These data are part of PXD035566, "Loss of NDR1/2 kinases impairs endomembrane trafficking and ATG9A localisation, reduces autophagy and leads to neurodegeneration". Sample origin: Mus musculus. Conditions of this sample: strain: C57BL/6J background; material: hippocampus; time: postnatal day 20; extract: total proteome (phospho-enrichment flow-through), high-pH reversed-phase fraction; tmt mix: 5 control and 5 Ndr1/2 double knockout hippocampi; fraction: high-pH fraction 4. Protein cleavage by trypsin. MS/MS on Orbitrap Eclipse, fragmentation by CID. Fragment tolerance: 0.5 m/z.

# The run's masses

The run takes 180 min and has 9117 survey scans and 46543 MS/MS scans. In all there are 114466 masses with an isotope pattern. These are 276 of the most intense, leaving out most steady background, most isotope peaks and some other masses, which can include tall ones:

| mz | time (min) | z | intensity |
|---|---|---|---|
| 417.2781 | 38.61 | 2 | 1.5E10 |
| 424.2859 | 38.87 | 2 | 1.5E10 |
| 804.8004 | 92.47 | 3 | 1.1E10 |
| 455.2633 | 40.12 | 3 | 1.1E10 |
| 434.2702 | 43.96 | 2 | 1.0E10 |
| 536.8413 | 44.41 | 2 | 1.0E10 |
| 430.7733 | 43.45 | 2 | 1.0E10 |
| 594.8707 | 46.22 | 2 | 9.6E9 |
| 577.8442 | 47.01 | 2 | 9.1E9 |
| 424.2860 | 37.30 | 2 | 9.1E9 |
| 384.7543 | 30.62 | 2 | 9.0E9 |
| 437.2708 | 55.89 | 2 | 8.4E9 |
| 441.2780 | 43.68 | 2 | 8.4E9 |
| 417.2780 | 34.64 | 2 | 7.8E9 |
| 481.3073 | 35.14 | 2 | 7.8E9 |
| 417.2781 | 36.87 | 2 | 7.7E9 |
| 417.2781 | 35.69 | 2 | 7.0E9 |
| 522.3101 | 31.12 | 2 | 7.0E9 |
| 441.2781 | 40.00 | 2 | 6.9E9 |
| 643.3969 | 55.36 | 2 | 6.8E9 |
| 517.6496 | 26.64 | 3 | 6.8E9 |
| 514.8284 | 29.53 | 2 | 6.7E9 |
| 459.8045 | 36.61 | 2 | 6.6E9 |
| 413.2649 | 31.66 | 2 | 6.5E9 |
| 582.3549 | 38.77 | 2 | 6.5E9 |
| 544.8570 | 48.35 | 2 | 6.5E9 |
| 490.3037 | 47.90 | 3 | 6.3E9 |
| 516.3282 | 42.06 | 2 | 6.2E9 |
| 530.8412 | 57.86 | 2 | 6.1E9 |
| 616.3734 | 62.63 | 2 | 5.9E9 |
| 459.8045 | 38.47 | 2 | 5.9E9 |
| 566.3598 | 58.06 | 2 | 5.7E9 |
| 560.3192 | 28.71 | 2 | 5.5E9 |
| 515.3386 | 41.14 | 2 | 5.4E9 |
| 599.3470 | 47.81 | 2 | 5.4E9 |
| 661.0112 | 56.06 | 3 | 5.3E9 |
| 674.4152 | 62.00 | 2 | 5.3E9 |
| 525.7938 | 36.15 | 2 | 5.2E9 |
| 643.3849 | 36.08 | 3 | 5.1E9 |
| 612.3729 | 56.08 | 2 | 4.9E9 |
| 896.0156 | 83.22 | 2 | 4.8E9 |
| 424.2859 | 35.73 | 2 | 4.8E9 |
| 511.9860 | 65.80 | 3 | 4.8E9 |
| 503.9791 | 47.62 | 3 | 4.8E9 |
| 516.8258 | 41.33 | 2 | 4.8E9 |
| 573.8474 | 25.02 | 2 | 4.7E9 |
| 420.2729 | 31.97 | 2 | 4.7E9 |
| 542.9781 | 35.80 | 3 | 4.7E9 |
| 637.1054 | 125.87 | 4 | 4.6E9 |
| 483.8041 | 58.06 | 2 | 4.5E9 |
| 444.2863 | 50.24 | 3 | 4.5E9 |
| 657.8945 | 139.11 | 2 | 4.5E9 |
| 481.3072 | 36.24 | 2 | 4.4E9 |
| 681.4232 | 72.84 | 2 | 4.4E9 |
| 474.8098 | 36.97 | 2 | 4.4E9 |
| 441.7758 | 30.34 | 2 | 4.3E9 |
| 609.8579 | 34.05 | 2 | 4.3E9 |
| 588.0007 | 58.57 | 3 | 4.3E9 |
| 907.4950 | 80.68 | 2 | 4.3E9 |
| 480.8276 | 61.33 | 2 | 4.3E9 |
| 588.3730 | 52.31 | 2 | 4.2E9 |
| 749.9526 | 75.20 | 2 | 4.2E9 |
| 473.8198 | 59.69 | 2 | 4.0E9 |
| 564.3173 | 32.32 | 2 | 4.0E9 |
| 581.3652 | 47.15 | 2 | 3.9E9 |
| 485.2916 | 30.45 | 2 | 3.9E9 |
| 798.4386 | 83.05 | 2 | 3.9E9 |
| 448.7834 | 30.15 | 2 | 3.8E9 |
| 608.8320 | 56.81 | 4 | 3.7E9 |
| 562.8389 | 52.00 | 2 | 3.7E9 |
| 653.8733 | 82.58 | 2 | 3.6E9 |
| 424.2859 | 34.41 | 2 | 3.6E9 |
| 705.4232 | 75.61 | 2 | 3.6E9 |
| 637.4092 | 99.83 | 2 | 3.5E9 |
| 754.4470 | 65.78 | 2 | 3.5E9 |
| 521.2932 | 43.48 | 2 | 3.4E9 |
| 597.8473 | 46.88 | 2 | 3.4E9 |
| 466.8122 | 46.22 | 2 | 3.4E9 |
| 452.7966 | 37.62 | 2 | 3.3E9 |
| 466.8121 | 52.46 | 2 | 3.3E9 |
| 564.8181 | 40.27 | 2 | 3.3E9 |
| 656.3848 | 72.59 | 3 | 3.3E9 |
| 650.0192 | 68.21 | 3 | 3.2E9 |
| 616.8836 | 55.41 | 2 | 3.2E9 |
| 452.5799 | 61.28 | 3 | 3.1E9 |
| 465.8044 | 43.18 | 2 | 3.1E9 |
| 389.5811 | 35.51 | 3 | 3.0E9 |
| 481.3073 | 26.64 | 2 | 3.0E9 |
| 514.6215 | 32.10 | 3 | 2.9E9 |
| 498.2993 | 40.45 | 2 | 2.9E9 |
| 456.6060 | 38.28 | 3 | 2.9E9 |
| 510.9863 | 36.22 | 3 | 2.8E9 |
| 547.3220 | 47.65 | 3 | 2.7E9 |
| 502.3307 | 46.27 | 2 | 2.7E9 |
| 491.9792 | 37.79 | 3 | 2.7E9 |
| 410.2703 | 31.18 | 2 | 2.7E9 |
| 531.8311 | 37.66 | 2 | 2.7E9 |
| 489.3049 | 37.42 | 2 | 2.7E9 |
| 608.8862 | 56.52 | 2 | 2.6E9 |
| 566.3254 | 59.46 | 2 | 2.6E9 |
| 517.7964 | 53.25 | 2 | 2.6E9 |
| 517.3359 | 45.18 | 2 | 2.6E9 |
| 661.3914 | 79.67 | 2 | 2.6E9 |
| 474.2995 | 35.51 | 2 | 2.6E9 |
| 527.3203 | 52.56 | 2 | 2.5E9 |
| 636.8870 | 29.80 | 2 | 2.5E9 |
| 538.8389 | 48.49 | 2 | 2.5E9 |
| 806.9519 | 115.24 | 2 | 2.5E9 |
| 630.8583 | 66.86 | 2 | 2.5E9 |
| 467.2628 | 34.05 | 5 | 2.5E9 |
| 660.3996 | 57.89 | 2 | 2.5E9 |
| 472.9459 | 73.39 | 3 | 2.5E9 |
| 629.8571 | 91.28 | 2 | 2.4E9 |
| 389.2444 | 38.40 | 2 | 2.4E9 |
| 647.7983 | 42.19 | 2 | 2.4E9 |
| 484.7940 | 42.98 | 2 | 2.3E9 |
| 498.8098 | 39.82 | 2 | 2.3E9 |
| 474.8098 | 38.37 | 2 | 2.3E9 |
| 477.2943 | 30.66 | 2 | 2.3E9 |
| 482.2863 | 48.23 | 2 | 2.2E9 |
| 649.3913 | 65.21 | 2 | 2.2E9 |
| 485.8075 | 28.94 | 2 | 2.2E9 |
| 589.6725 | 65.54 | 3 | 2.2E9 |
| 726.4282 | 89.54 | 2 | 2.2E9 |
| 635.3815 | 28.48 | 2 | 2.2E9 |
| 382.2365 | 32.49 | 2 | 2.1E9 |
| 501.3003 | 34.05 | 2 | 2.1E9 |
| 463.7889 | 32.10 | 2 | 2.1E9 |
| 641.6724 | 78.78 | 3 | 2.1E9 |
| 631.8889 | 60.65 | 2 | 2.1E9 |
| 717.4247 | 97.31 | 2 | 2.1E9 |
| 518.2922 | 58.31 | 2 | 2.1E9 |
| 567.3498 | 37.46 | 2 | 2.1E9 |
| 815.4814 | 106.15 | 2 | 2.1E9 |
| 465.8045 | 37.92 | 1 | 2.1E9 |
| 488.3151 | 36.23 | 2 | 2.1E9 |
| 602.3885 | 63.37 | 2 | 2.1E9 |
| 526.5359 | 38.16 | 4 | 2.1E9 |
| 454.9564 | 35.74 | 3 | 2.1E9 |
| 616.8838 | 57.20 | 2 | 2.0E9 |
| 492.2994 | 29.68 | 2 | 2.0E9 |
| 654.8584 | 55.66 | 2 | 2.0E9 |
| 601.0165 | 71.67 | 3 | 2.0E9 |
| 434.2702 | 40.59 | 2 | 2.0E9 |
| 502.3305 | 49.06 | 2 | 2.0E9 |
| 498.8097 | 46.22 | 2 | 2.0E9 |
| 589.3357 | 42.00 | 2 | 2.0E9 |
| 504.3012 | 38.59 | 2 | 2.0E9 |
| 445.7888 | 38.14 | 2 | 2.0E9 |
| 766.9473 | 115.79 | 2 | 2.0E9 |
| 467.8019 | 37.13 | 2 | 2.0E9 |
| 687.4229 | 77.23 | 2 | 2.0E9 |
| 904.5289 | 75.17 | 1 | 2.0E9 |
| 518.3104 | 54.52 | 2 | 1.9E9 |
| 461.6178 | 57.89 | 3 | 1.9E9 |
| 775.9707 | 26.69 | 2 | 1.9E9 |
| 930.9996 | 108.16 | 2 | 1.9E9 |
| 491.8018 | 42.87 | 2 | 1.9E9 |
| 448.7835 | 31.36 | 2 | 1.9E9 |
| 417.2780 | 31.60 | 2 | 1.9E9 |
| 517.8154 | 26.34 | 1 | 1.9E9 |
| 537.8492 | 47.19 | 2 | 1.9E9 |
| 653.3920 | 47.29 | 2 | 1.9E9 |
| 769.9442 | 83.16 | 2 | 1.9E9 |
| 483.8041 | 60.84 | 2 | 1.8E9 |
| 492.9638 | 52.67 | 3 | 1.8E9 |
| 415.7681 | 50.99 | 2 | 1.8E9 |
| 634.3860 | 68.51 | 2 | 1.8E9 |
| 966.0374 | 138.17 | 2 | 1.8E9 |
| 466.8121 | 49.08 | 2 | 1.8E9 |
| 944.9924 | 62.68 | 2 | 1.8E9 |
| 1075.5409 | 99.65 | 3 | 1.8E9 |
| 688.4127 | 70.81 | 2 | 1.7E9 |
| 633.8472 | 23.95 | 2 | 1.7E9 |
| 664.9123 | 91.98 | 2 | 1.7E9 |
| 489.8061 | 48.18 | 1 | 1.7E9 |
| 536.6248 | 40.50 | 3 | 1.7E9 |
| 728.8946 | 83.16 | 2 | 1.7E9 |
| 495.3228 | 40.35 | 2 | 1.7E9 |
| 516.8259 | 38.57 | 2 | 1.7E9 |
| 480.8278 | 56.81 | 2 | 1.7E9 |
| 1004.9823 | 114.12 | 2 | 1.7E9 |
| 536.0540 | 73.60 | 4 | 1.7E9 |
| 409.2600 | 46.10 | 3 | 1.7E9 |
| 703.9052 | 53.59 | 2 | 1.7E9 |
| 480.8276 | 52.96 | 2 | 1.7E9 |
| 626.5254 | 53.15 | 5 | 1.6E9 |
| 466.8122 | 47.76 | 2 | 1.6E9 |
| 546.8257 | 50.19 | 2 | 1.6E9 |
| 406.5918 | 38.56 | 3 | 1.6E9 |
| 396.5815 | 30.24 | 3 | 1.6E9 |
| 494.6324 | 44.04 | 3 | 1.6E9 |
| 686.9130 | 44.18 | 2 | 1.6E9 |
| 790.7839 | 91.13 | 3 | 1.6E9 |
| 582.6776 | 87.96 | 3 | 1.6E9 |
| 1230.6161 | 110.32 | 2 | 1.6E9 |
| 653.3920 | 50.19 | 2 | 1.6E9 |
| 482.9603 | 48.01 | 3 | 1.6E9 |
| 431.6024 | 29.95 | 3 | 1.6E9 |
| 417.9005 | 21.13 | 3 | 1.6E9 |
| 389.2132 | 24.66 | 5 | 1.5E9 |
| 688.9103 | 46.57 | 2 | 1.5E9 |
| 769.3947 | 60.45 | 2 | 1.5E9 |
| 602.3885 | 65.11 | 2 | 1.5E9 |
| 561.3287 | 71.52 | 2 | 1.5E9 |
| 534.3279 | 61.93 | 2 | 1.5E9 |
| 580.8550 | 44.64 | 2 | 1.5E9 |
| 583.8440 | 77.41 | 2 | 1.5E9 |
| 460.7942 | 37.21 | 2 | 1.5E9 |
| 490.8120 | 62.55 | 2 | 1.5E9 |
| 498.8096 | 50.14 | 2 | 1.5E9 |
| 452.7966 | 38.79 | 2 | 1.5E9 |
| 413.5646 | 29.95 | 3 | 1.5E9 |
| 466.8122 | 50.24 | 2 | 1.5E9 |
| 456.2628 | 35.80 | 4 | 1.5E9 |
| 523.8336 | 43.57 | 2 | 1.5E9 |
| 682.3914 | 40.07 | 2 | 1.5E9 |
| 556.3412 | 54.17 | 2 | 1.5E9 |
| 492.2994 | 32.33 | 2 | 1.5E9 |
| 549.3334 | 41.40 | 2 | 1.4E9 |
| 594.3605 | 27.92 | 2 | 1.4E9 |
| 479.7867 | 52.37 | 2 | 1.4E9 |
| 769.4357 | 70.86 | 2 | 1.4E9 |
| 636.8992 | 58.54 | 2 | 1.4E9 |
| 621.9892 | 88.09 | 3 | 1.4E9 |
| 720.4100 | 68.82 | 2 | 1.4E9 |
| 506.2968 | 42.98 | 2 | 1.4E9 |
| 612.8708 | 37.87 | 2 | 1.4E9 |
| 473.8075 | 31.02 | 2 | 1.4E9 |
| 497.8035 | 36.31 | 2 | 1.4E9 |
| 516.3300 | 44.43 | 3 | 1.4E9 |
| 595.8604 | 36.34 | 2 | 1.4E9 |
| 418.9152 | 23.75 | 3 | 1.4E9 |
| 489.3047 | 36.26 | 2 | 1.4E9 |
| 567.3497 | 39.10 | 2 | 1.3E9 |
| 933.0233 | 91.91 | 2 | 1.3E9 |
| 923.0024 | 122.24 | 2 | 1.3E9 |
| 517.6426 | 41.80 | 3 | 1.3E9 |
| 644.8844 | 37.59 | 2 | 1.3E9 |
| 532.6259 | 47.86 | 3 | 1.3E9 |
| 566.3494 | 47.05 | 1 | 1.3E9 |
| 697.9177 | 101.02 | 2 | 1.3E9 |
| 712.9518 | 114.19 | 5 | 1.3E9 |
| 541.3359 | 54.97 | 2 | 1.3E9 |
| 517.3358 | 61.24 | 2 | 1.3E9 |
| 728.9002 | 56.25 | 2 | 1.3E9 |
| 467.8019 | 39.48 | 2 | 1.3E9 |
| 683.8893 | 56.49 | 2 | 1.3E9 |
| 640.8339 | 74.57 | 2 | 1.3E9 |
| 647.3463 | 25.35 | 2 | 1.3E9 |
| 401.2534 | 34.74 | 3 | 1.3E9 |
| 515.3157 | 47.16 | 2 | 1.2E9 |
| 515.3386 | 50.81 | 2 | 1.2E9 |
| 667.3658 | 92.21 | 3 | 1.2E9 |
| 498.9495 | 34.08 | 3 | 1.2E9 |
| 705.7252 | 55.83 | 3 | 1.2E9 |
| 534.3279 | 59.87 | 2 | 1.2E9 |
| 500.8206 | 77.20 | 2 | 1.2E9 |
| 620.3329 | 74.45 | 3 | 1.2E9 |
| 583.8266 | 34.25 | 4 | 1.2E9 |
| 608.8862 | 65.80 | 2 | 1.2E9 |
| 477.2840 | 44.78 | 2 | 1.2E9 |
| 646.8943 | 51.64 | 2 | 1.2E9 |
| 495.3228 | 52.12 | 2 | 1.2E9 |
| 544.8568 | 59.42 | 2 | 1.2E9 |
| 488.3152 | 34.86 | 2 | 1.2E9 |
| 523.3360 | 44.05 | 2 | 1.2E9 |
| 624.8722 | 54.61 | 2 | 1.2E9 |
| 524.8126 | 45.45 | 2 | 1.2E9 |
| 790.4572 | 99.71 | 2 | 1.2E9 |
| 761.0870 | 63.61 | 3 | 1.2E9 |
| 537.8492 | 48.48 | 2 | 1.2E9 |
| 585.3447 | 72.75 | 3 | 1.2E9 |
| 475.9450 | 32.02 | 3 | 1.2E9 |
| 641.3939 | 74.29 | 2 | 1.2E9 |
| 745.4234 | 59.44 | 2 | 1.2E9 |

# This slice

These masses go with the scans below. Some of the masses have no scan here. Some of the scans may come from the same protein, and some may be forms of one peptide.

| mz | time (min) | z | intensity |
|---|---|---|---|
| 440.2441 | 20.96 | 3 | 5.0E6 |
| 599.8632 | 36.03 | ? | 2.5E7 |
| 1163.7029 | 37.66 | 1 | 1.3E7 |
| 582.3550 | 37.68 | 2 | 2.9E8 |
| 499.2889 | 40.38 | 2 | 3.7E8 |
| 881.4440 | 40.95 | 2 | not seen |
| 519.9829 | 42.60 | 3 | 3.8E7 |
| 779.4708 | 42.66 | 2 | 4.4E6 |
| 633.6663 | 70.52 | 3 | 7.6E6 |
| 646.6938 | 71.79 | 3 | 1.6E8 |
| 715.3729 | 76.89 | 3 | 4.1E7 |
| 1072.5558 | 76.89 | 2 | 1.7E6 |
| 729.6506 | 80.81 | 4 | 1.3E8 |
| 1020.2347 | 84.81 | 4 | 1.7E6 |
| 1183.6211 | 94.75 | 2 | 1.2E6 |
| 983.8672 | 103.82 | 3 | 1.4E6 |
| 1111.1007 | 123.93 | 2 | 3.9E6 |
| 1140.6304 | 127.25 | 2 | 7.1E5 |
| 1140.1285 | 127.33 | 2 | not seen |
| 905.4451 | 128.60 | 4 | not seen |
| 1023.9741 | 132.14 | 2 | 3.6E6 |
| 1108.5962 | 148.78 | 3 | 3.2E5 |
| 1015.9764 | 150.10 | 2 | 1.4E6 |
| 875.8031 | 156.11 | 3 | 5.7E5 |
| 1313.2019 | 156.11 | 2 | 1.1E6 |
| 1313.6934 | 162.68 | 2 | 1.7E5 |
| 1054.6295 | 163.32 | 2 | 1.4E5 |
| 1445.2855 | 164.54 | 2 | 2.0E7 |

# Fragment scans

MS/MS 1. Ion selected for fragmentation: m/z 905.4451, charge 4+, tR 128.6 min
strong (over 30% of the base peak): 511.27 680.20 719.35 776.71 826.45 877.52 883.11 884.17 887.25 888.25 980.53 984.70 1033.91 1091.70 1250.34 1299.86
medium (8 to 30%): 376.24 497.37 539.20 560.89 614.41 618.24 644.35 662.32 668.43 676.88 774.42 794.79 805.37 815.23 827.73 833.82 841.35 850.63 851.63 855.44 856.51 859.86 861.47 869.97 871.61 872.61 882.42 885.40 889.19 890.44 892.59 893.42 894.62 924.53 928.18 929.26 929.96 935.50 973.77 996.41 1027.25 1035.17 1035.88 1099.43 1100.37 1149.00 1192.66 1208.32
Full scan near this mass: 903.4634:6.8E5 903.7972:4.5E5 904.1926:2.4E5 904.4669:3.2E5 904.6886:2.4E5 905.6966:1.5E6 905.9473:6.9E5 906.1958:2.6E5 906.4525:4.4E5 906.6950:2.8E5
Top candidate: (tmt)-FTSDGFHVDSDDVLTVTETSHGLNFEYK(tmt)
Estimated probability: 99%
Marked peaks:
ion	m/z
y20++	1250.34
b6	884.17
b4	680.20
b13++	826.45
y13++	877.52
y24+++	980.53
y15++ or b25+++	984.70
b7++	511.27
y21++	1299.86
b12++	776.71
y16++ or b17++	1033.91
y17++	1091.70
b11++	719.35
b14++	883.11
b22+++	859.86
y19++	1192.66
y7	1099.43
y14++	928.18
b8++	560.89
b15-H2O++	924.53
b9++	618.24
b24+++	935.50
y2	539.20
y3	668.43
y1	376.24
y4	815.23
y7 M+1	1100.37
y18++ or b19++	1149.00
y20+++	833.82

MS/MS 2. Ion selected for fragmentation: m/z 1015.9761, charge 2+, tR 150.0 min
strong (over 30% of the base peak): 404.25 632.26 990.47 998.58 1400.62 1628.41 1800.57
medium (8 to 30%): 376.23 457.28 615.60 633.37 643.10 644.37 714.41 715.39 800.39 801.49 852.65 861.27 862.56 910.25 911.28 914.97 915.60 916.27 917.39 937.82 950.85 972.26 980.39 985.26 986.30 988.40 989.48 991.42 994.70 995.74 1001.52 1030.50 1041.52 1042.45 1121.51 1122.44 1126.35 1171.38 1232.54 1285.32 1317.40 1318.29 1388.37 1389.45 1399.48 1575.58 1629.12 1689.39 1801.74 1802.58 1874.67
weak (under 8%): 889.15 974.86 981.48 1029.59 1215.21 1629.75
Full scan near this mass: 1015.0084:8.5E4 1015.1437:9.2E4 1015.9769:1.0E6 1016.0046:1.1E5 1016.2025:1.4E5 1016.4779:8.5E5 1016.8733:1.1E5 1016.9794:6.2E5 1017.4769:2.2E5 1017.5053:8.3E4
Top candidate: (tmt)-LNWAFEMYDLDGDGR
Estimated probability: 99%
Marked peaks:
ion	m/z
y6	632.26
y4	404.25
b6	990.47
b9	1399.48
b3	643.10
y6 M+1	633.37
b4	714.41
b6 M+1	991.42
b5	861.27
b7	1121.51
b7 M+1	1122.44
b2	457.28
y9	1041.52
y8	910.25
y11	1317.40
y12	1388.37

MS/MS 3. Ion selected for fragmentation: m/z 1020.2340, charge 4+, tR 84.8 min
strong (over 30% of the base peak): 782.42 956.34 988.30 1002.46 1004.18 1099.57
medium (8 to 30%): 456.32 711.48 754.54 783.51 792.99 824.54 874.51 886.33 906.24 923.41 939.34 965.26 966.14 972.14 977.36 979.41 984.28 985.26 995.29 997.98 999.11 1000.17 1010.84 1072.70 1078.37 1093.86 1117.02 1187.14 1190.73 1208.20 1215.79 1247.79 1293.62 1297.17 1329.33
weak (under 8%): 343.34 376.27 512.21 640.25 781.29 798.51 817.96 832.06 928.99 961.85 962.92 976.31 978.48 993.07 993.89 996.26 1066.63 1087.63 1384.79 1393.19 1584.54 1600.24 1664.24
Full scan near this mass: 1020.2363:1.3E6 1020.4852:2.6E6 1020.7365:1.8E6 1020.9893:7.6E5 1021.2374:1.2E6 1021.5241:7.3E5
Top candidate: (tmt)-LIPTGAPGNNEQYNM(ox)GM(ox)VGTHGLETSHADTFGGSISR
Estimated probability: 99%
Marked peaks:
ion	m/z
b6	782.42
y31+++	1099.57
y28-H2O+++	1004.18
y19-H2O++	956.34
y22++	1117.02
y24++	1247.79
y25++	1329.33
y35+++	1208.20
b2	456.32
y19++	965.26
b6 M+1	783.51
y23++	1190.73
y9	939.34
y8	824.54
y27+++	972.14
y17++ or y25+++	886.33
b13++	792.99
b11	1293.62
b5	711.48
a6	754.54
y30++	1600.24
y16++	817.96
b1	343.34
y26++	1393.19
y24+++	832.06

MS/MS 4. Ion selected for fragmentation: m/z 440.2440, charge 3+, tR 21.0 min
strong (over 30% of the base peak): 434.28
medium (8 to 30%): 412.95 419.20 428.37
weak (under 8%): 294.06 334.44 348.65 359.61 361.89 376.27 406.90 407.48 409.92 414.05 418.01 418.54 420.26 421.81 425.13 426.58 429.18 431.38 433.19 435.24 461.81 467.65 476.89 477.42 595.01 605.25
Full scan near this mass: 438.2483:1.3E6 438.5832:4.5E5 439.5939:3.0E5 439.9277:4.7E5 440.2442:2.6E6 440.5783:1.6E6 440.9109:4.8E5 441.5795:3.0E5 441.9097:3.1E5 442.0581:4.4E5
Top candidate: (tmt)-IDM(ox)GSHGK(tmt)
Estimated probability: 95%
Marked peaks:
ion	m/z
p-H2O+++	434.28
y6++	431.38
y2	433.19

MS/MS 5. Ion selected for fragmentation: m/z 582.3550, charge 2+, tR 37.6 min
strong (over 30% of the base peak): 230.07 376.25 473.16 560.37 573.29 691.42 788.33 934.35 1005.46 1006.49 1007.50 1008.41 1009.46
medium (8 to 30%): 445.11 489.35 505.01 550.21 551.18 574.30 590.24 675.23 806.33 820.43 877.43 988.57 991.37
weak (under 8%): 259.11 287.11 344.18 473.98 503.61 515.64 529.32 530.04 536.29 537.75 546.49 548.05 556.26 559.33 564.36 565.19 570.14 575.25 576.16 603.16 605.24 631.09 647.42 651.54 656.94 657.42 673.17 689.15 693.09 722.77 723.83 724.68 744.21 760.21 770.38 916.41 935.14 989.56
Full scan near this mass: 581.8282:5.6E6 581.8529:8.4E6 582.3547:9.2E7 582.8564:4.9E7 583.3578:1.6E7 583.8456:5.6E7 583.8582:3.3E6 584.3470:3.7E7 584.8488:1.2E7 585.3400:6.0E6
Top candidate: (tmt)-GGETTLK(tmt)
Estimated probability: 99%
Marked peaks:
ion	m/z
p-H2O++	573.29
y4	691.42
y1	376.25
b3	473.16
b6	788.33
y2	489.35
b5	675.23
y3	590.24
y6	877.43
a3	445.11
y5	820.43
b6-H2O	770.38
b3 M+1	473.98
b2	344.18
b1	287.11
a1	259.11
b4-H2O	556.26

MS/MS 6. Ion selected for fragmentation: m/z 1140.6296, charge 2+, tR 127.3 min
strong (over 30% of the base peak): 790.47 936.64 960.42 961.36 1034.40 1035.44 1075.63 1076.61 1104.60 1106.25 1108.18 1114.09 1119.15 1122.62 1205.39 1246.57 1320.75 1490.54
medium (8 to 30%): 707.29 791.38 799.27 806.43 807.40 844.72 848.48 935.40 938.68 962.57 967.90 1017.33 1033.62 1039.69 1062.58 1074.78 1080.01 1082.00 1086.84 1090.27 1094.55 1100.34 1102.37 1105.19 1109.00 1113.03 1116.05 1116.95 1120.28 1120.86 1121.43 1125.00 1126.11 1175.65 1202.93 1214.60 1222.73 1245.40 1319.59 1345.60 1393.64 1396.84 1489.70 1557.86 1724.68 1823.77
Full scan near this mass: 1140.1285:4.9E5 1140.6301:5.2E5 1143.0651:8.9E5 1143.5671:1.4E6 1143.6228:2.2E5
Top candidate: (tmt)-INSYVEVAVDGLPSETK(tmt) as its M+1 isotope
Estimated probability: 98%
Marked peaks:
ion	m/z
y7	960.42
y5	790.47
y8	1075.63
b7	1034.40
b10	1319.59
y5 M+1	791.38
b6	935.40
y10	1245.40
b4	707.29
b5	806.43
b7-NH3	1017.33
b12	1489.70

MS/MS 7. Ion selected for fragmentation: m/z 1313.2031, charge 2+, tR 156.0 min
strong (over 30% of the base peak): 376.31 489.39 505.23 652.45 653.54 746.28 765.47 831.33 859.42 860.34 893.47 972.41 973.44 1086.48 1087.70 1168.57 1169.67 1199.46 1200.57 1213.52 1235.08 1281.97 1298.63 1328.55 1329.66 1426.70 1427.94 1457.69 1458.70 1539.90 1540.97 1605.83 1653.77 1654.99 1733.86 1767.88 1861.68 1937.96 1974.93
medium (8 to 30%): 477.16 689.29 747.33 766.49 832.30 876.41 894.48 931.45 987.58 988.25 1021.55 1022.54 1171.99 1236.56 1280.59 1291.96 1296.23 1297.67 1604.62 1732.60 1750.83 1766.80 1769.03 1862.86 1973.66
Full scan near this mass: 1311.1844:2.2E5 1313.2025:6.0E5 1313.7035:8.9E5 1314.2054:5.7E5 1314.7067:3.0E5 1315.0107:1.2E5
Top candidate: (tmt)-DC(cam)PSGILNLEEFQQLYIK(tmt)
Estimated probability: 99%
Marked peaks:
ion	m/z
b6	859.42
y3	652.45
b7	972.41
b8	1086.48
b9	1199.46
y7	1168.57
b5	746.28
b9 M+1	1200.57
b6 M+1	860.34
b11	1457.69
y7 M+1	1169.67
a6	831.33
y2	489.39
y9	1426.70
b7 M+1	973.44
y4	765.47
y3 M+1	653.54
y10	1539.90
b2	505.23
y10 M+1	1540.97
y11	1653.77
y5	893.47
y1	376.31
b10	1328.55
y8	1297.67
y6	1021.55
b4	689.29
y12	1766.80
b12	1604.62
b5 M+1	747.33
y13-H2O++	931.45
y4 M+1	766.49
a2	477.16
y5 M+1	894.48
y5-NH3	876.41
y8-NH3	1280.59

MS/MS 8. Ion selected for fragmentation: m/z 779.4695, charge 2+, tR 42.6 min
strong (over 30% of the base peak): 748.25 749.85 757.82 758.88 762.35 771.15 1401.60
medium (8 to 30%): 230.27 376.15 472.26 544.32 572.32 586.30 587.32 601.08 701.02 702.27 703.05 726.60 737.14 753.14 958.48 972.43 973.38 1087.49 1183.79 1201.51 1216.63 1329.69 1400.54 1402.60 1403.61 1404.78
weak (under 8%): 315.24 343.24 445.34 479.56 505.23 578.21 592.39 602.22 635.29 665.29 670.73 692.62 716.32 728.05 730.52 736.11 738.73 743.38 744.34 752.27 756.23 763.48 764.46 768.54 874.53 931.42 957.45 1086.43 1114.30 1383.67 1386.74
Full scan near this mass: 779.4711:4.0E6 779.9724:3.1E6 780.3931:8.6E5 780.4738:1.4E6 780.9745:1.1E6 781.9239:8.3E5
Top candidate: (tmt)-IEETNRPLK(tmt)
Estimated probability: 95%
Marked peaks:
ion	m/z
y3	586.30
b4	702.27
y1	376.15
y7++	544.32
b2 or y2-NH3	472.26
b6	972.43
y6	957.45
b1	343.24
a1	315.24
y7	1086.43

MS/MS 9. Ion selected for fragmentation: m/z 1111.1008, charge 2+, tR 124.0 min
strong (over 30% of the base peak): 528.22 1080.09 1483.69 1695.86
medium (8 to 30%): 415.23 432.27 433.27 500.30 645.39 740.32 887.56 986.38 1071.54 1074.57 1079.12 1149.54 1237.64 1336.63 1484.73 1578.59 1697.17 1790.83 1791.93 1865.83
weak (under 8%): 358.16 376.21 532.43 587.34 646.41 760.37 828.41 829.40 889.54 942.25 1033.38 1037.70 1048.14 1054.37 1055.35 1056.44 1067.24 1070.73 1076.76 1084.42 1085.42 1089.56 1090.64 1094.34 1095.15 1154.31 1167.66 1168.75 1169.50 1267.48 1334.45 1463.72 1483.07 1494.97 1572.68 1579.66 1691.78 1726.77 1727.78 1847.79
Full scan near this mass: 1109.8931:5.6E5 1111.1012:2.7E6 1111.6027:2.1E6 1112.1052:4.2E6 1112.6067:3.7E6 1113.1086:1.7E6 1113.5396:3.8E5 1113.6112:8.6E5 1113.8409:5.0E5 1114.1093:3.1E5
Top candidate: (tmt)-SDPSIVLLLQC(cam)DM(ox)QK(tmt)
Estimated probability: 65%
Marked peaks:
ion	m/z
b2-NH3	415.23
b2	432.27
y7-H2O or b9-H2O	1149.54
y1-H2O	358.16
y6	1054.37
b6	828.41
y1	376.21

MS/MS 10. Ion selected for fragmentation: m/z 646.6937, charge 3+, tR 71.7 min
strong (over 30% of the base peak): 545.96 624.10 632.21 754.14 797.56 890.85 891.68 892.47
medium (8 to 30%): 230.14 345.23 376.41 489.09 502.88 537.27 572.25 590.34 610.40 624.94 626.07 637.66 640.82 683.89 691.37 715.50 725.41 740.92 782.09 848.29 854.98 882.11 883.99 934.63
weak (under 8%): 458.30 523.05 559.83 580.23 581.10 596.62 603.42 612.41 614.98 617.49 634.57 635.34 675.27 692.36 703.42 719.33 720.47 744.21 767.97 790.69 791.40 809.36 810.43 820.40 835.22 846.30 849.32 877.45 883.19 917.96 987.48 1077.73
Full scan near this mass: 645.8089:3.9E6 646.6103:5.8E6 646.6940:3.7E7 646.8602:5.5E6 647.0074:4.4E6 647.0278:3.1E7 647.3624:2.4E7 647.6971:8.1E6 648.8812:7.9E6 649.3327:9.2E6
Relative to scan 5, this peptide measures about 774.36 Da heavier. The peaks in common include scan 5's y1, y2, y3, y4, y5 and y6.
Top candidate: (tmt)-DLNFERGGETTLK(tmt)
Estimated probability: 99%
Marked peaks:
ion	m/z
y12++	797.56
b9++	624.10
y8++	545.96
b6++	502.88
y2	489.09
y4	691.37
y1	376.41
p-H2O+++	640.82
y7	934.63
b5	848.29
y3	590.34
b1	345.23
y9++	610.40
b3	572.25
y10++	683.89
y11++	740.92
b12++	782.09
b11++	725.41
b4	719.33
y4 M+1	692.36
b5 M+1	849.32
b8++	559.83
b2	458.30
y5	820.40
b4 M+1	720.47
b6-NH3	987.48
y6	877.45

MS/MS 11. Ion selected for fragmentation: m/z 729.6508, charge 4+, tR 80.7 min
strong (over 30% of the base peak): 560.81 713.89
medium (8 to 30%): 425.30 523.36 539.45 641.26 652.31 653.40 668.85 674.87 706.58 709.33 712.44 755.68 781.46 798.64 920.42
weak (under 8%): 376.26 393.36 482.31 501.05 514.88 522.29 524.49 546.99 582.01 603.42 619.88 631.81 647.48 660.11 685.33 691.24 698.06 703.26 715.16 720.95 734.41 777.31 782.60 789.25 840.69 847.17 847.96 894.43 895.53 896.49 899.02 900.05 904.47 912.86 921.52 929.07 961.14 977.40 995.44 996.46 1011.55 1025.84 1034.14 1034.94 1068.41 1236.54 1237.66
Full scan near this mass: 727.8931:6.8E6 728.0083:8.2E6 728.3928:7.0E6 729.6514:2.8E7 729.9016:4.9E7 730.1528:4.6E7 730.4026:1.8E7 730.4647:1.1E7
Top candidate: (tmt)-K(tmt)M(ox)DQDK(tmt)DDQITLEEFK(tmt)
Estimated probability: 99%
Marked peaks:
ion	m/z
b8+++	560.81
b14+++	798.64
b13+++	755.68
b10+++ or y12-H2O+++	641.26
y2	523.36
y4	781.46
b11+++	674.87
y3	652.31
a2 or b12-H2O+++	706.58
b12+++	712.44
b3++	425.30
y1	376.26
b2	734.41
y6	995.44
y5	894.43
y13++	1034.14
b8++	840.69
y4 M+1	782.60
y6 M+1	996.46
y2 M+1	524.49
y5 M+1	895.53

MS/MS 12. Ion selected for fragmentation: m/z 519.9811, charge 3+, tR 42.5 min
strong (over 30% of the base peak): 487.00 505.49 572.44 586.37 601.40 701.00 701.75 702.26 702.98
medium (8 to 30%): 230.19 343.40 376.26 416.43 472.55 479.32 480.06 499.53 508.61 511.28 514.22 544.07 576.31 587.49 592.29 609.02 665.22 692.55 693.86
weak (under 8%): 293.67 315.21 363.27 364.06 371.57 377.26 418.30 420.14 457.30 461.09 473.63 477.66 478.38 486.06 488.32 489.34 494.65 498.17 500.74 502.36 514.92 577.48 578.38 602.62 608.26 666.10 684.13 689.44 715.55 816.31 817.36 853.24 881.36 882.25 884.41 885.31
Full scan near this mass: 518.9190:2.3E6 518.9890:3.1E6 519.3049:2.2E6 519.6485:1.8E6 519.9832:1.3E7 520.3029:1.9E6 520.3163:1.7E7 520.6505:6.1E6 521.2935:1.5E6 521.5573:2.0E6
The same neutral mass as scan 8, in a different charge state and at about the same time. Recurring here: that scan's b1, b4, y1, y3 and y7++.
Top candidate: (tmt)-IEETNRPLK(tmt)
Estimated probability: 98%
Marked peaks:
ion	m/z
b4	702.26
b6++	487.00
b3	601.40
y3	586.37
y6++	479.32
y1	376.26
p-H2O+++	514.22
y7++	544.07
b8++	592.29
b1	343.40
y1 M+1	377.26
b5	816.31
a1	315.21

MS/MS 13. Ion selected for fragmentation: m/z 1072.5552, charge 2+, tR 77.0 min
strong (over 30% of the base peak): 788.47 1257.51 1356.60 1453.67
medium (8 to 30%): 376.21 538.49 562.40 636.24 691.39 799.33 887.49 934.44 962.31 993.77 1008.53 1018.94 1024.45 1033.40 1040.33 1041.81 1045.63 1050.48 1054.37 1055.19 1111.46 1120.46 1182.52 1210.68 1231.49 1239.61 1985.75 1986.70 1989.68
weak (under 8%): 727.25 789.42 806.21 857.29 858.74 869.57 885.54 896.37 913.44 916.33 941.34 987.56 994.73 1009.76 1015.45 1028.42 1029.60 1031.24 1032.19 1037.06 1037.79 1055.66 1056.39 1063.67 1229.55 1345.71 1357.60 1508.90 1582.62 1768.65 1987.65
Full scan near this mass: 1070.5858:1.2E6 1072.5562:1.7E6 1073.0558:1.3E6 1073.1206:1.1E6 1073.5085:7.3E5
Top candidate: (tmt)-NYEYYASHVPESVK(tmt)
Estimated probability: 99%
Marked peaks:
ion	m/z
y5	788.47
b9	1356.60
b10	1453.67
b8	1257.51
b6	1033.40
y4	691.39
y6	887.49
b5	962.31
b8-H2O	1239.61
y3	562.40
b7	1120.46
y9	1182.52
b3	636.24
b4	799.33
y7	1024.45
a5	934.44
y8	1111.46
y1	376.21
b13	1768.65
p-H2O++	1063.67
a8	1229.55
b6-H2O	1015.45
y5 M+1	789.42
b9 M+1	1357.60
y6-H2O	869.57
b11	1582.62
b10++	727.25
y10	1345.71

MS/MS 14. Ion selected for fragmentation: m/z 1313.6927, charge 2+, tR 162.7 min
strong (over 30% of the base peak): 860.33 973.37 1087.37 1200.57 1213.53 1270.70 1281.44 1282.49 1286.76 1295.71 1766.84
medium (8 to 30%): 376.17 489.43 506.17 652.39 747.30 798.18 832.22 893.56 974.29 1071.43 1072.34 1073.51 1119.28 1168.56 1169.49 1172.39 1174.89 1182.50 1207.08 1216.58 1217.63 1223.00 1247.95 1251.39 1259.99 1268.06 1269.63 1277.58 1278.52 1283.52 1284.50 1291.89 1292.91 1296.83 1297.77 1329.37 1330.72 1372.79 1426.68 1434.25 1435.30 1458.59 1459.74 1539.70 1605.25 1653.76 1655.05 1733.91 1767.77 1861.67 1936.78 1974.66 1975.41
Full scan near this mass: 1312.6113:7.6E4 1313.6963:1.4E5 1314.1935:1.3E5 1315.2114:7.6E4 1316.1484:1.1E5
Top candidate: unassigned

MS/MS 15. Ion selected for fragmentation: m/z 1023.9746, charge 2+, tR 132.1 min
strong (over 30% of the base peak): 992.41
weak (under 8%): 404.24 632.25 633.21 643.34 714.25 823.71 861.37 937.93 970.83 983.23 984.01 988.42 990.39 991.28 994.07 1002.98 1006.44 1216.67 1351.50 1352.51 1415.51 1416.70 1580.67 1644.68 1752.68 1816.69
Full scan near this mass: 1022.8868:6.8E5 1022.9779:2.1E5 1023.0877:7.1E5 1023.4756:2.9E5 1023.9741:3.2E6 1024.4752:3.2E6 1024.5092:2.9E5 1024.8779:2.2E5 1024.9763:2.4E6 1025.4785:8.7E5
Relative to scan 2, this peptide measures about 16.00 Da heavier. Shared peaks include that scan's b3, b4, b5, b6, y4 and y6. Moved by the same mass: scan 2's b9 to 1415.51.
Top candidate: (tmt)-LNWAFEM(ox)YDLDGDGR
Estimated probability: 90%
Marked peaks:
ion	m/z
y6	632.25
y4	404.24
y6 M+1	633.21
b6	990.39
b4	714.25
b3	643.34
b5	861.37
b9	1415.51

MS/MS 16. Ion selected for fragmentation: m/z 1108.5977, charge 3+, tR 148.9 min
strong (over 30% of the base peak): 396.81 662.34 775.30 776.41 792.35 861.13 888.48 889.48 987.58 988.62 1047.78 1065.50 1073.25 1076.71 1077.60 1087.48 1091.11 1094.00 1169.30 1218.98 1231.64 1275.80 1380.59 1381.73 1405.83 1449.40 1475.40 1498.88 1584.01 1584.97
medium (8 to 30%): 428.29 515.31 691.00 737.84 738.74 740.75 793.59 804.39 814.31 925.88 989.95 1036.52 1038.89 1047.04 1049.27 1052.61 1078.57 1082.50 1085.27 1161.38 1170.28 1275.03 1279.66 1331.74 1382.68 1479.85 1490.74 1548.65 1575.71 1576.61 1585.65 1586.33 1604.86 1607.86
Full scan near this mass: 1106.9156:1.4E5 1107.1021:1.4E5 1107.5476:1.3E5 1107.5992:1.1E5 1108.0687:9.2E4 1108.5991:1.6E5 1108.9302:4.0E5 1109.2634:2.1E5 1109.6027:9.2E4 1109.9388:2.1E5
Top candidate: (tmt)-VVSFLLVDENEEIQVTNEEDFIRK(tmt)
Estimated probability: 99%
Marked peaks:
ion	m/z
b5	775.30
y18++	1218.98
b7	987.58
y17++	1169.30
b6	888.48
y12++	861.13
y9	1380.59
y4	792.35
b7 M+1	988.62
y9 M+1	1381.73
b5 M+1	776.41
b4	662.34
b9	1231.64
y4++	396.81
y13++	925.88
y9++	691.00
y11	1607.86
b11++	737.84
y19++	1275.03
y8	1279.66
b3	515.31
y14++	989.95
y11++	804.39
y6	1036.52
b2	428.29
y15++	1047.04
y20++	1331.74

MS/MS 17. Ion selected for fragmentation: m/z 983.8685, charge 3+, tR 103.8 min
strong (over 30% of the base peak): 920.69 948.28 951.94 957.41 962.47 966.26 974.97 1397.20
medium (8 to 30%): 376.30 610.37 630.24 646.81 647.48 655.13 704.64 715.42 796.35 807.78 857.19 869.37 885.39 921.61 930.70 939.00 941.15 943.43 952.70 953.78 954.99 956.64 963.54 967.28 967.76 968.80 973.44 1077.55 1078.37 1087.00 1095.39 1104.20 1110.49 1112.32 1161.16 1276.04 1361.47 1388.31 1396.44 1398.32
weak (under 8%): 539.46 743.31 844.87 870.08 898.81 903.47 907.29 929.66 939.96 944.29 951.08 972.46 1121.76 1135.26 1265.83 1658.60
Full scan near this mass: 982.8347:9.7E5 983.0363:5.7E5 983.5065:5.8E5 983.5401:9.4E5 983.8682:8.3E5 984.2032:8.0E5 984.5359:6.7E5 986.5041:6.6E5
Top candidate: no confident match

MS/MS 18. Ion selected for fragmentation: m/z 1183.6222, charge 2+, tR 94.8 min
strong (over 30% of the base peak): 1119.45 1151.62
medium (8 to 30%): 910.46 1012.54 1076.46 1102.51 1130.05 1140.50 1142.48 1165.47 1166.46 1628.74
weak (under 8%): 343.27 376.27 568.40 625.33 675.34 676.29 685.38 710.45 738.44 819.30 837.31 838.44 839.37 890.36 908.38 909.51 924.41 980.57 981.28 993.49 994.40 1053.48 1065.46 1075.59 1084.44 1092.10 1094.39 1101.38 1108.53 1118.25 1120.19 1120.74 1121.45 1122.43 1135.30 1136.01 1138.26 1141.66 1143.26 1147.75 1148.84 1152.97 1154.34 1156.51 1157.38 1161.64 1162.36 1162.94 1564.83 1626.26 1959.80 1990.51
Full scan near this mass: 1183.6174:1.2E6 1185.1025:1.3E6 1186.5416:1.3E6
Top candidate: (tmt)-LPQGLPTEETM(ox)SSTC(cam)LK(tmt)
Estimated probability: 90%
Marked peaks:
ion	m/z
y16++	1012.54
y12	1628.74
b5	738.44
y7-H2O	1053.48
a5	710.45
y5	837.31
y1	376.27
b4	625.33
y6	924.41
b1	343.27
b3	568.40

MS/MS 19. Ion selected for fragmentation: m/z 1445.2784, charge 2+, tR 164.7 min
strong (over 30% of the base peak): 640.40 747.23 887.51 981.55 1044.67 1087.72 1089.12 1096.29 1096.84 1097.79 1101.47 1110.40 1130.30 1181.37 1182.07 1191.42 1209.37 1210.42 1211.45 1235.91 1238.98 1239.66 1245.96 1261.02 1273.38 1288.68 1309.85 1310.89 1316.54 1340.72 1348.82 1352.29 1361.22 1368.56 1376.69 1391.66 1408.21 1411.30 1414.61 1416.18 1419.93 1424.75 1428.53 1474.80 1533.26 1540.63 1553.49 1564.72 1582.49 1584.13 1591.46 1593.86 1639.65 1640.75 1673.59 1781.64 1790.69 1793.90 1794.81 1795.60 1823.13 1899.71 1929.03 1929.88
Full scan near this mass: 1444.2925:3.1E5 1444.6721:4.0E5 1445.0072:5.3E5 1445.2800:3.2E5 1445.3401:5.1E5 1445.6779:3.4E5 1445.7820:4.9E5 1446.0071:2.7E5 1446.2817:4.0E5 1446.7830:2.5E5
Top candidate: (tmt)-LAPEVLEDLVQNTEFSEQELK(tmt)
Estimated probability: 90%
Marked peaks:
ion	m/z
y13	1793.90
b7	981.55
y13 M+1	1794.81
b4	640.40

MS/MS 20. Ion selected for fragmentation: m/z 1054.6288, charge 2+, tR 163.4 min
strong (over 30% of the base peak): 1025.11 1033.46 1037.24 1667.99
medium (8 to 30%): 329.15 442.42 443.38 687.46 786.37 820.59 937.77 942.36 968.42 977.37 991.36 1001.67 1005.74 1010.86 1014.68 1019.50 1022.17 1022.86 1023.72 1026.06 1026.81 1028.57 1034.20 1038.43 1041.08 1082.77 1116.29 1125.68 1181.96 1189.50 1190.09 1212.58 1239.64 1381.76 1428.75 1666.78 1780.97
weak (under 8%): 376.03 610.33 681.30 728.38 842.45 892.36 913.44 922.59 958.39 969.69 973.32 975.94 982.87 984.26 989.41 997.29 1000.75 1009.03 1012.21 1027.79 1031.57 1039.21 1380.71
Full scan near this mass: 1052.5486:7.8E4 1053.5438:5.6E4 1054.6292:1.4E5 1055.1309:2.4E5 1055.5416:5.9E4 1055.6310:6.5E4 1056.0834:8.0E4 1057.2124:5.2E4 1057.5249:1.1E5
Top candidate: (tmt)-VIPAASEEQLLLVELVR
Estimated probability: 90%
Marked peaks:
ion	m/z
b2	442.42
y15	1666.78
a10	1239.64
b1	329.15
b2 M+1	443.38
y9	1082.77
y6	728.38
b4	610.33
b5	681.30
b11	1380.71

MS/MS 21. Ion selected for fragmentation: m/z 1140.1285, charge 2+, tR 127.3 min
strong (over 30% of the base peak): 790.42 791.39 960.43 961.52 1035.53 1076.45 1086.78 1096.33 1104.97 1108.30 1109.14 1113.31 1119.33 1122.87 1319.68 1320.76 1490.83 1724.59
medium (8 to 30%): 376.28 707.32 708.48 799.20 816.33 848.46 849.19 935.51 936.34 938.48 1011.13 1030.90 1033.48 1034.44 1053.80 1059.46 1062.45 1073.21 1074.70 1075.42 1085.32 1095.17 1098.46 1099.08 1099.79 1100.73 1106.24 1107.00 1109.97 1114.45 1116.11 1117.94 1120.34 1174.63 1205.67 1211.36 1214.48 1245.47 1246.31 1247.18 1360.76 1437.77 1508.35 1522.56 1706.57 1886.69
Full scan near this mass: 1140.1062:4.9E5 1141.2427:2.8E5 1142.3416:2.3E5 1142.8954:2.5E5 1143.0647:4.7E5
Top candidate: (tmt)-INSYVEVAVDGLPSETK(tmt)
Estimated probability: 90%
Marked peaks:
ion	m/z
y7	960.43
y5	790.42
b10	1319.68
b6	935.51
y8	1075.42
y1	376.28
y10	1245.47
y10 M+1	1246.31
b4	707.32
y9	1174.63
b6 M+1	936.34

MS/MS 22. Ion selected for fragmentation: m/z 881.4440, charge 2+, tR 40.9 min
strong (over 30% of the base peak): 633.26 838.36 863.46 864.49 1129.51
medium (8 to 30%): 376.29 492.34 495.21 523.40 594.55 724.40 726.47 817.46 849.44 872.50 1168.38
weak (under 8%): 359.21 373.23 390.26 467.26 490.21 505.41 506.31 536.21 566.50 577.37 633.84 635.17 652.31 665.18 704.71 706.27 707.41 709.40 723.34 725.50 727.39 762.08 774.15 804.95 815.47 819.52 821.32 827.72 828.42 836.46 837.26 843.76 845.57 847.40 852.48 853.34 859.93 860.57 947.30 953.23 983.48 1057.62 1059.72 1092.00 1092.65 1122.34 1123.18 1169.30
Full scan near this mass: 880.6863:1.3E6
Top candidate: (tmt)-AGHVPYC(cam)DPC(cam)K(tmt)
Estimated probability: 95%
Marked peaks:
ion	m/z
y3	633.26
b8	1129.51
y7	1168.38
b4	594.55
p-H2O++	872.50
y1	376.29
b3	495.21
a3	467.26
b6-H2O	836.46
y1-NH3	359.21
y7 M+1	1169.30

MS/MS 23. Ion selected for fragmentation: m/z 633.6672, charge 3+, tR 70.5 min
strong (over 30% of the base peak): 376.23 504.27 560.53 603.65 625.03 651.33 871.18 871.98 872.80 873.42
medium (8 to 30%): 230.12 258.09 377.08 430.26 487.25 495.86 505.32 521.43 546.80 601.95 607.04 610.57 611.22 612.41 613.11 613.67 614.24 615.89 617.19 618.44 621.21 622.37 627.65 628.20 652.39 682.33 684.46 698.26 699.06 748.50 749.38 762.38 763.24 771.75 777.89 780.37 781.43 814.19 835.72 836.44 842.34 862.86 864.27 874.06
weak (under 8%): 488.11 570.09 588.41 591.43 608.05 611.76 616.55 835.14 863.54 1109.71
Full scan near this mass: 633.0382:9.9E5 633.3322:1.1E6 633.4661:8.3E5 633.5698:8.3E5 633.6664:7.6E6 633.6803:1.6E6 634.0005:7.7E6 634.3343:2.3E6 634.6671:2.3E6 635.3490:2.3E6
Top candidate: (tmt)-ERLAC(cam)MEEFQK(tmt)
Estimated probability: 99%
Marked peaks:
ion	m/z
b8++	625.03
b7++	560.53
y1	376.23
y2	504.27
y3	651.33
y4	780.37
b10++ or y4-H2O	762.38
a2 or y2-NH3	487.25
b6++	495.86
y2 M+1	505.32
b9++	698.26
b8-H2O++	615.89
y1 M+1	377.08
b2++	258.09
b5++	430.26
b4-NH3	682.33

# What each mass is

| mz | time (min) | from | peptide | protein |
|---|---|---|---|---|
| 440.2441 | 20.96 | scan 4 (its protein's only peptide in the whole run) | (tmt)-IDM(ox)GSHGK(tmt) | Errfi1 (rests on one peptide) |
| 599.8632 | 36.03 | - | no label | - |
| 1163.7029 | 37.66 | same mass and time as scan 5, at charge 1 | (tmt)-GGETTLK(tmt) | Ndrg2 |
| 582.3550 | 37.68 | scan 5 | (tmt)-GGETTLK(tmt) | Ndrg2 |
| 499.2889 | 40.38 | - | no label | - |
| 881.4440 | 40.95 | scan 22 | (tmt)-AGHVPYC(cam)DPC(cam)K(tmt) | Zfyve1 |
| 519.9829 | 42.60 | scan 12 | (tmt)-IEETNRPLK(tmt) | Tnik |
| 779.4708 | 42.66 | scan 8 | (tmt)-IEETNRPLK(tmt) | Tnik |
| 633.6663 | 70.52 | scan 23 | (tmt)-ERLAC(cam)MEEFQK(tmt) | Ckap5 |
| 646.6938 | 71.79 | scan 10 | (tmt)-DLNFERGGETTLK(tmt) | Ndrg2 |
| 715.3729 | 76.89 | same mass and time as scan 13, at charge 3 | (tmt)-NYEYYASHVPESVK(tmt) | Bpnt1 |
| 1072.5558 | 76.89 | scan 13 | (tmt)-NYEYYASHVPESVK(tmt) | Bpnt1 |
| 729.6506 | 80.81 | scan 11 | (tmt)-K(tmt)M(ox)DQDK(tmt)DDQITLEEFK(tmt) | Hpcal4 |
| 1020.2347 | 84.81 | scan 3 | (tmt)-LIPTGAPGNNEQYNM(ox)GM(ox)VGTHGLETSHADTFGGSISR | Tnik |
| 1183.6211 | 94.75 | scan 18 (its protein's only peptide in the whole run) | (tmt)-LPQGLPTEETM(ox)SSTC(cam)LK(tmt) | Mrpl30 (rests on one peptide) |
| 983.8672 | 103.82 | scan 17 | no label | - |
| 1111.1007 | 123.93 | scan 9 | (tmt)-SDPSIVLLLQC(cam)DM(ox)QK(tmt) (uncertain) | Hpcal4, if the peptide is right |
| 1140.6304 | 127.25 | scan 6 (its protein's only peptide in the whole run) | (tmt)-INSYVEVAVDGLPSETK(tmt) as its M+1 isotope | Wwp2 (rests on one peptide) |
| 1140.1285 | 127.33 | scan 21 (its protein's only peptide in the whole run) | (tmt)-INSYVEVAVDGLPSETK(tmt) | Wwp2 (rests on one peptide) |
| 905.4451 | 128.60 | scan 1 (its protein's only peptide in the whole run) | (tmt)-FTSDGFHVDSDDVLTVTETSHGLNFEYK(tmt) | Aatk (rests on one peptide) |
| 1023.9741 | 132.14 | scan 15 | (tmt)-LNWAFEM(ox)YDLDGDGR | Hpcal4 |
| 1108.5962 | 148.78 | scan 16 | (tmt)-VVSFLLVDENEEIQVTNEEDFIRK(tmt) | Zfyve1 |
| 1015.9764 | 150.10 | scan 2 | (tmt)-LNWAFEMYDLDGDGR | Hpcal4 |
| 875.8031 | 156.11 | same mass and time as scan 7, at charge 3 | (tmt)-DC(cam)PSGILNLEEFQQLYIK(tmt) | Hpcal4 |
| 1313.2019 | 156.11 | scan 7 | (tmt)-DC(cam)PSGILNLEEFQQLYIK(tmt) | Hpcal4 |
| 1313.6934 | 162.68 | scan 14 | no label | - |
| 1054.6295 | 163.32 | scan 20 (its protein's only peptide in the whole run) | (tmt)-VIPAASEEQLLLVELVR | Dop1a (rests on one peptide) |
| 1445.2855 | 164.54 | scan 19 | (tmt)-LAPEVLEDLVQNTEFSEQELK(tmt) | Hpcal4 |

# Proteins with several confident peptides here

- Scans 2, 7, 11, 15 and 19: 4 peptides of Hippocalcin-like protein 4 (Hpcal4, Q8BGZ1). These scans cover residues 8-28, 37-54, 101-115 and 157-172 of its 191 residues. Scan 9 may belong here too.
- Scans 3, 8 and 12: 2 peptides of Traf2 and NCK-interacting protein kinase (Tnik, P83510). These scans cover residues 779-787 and 826-862 of its 1323 residues.
- Scans 5 and 10: 2 peptides of Protein NDRG2 (Ndrg2, Q9QYG0). These scans cover residues 242-254 of its 371 residues.
- Scans 16 and 22: 2 peptides of Zinc finger FYVE domain-containing protein 1 (Zfyve1, Q810J8). These scans cover residues 65-75 and 148-171 of its 777 residues.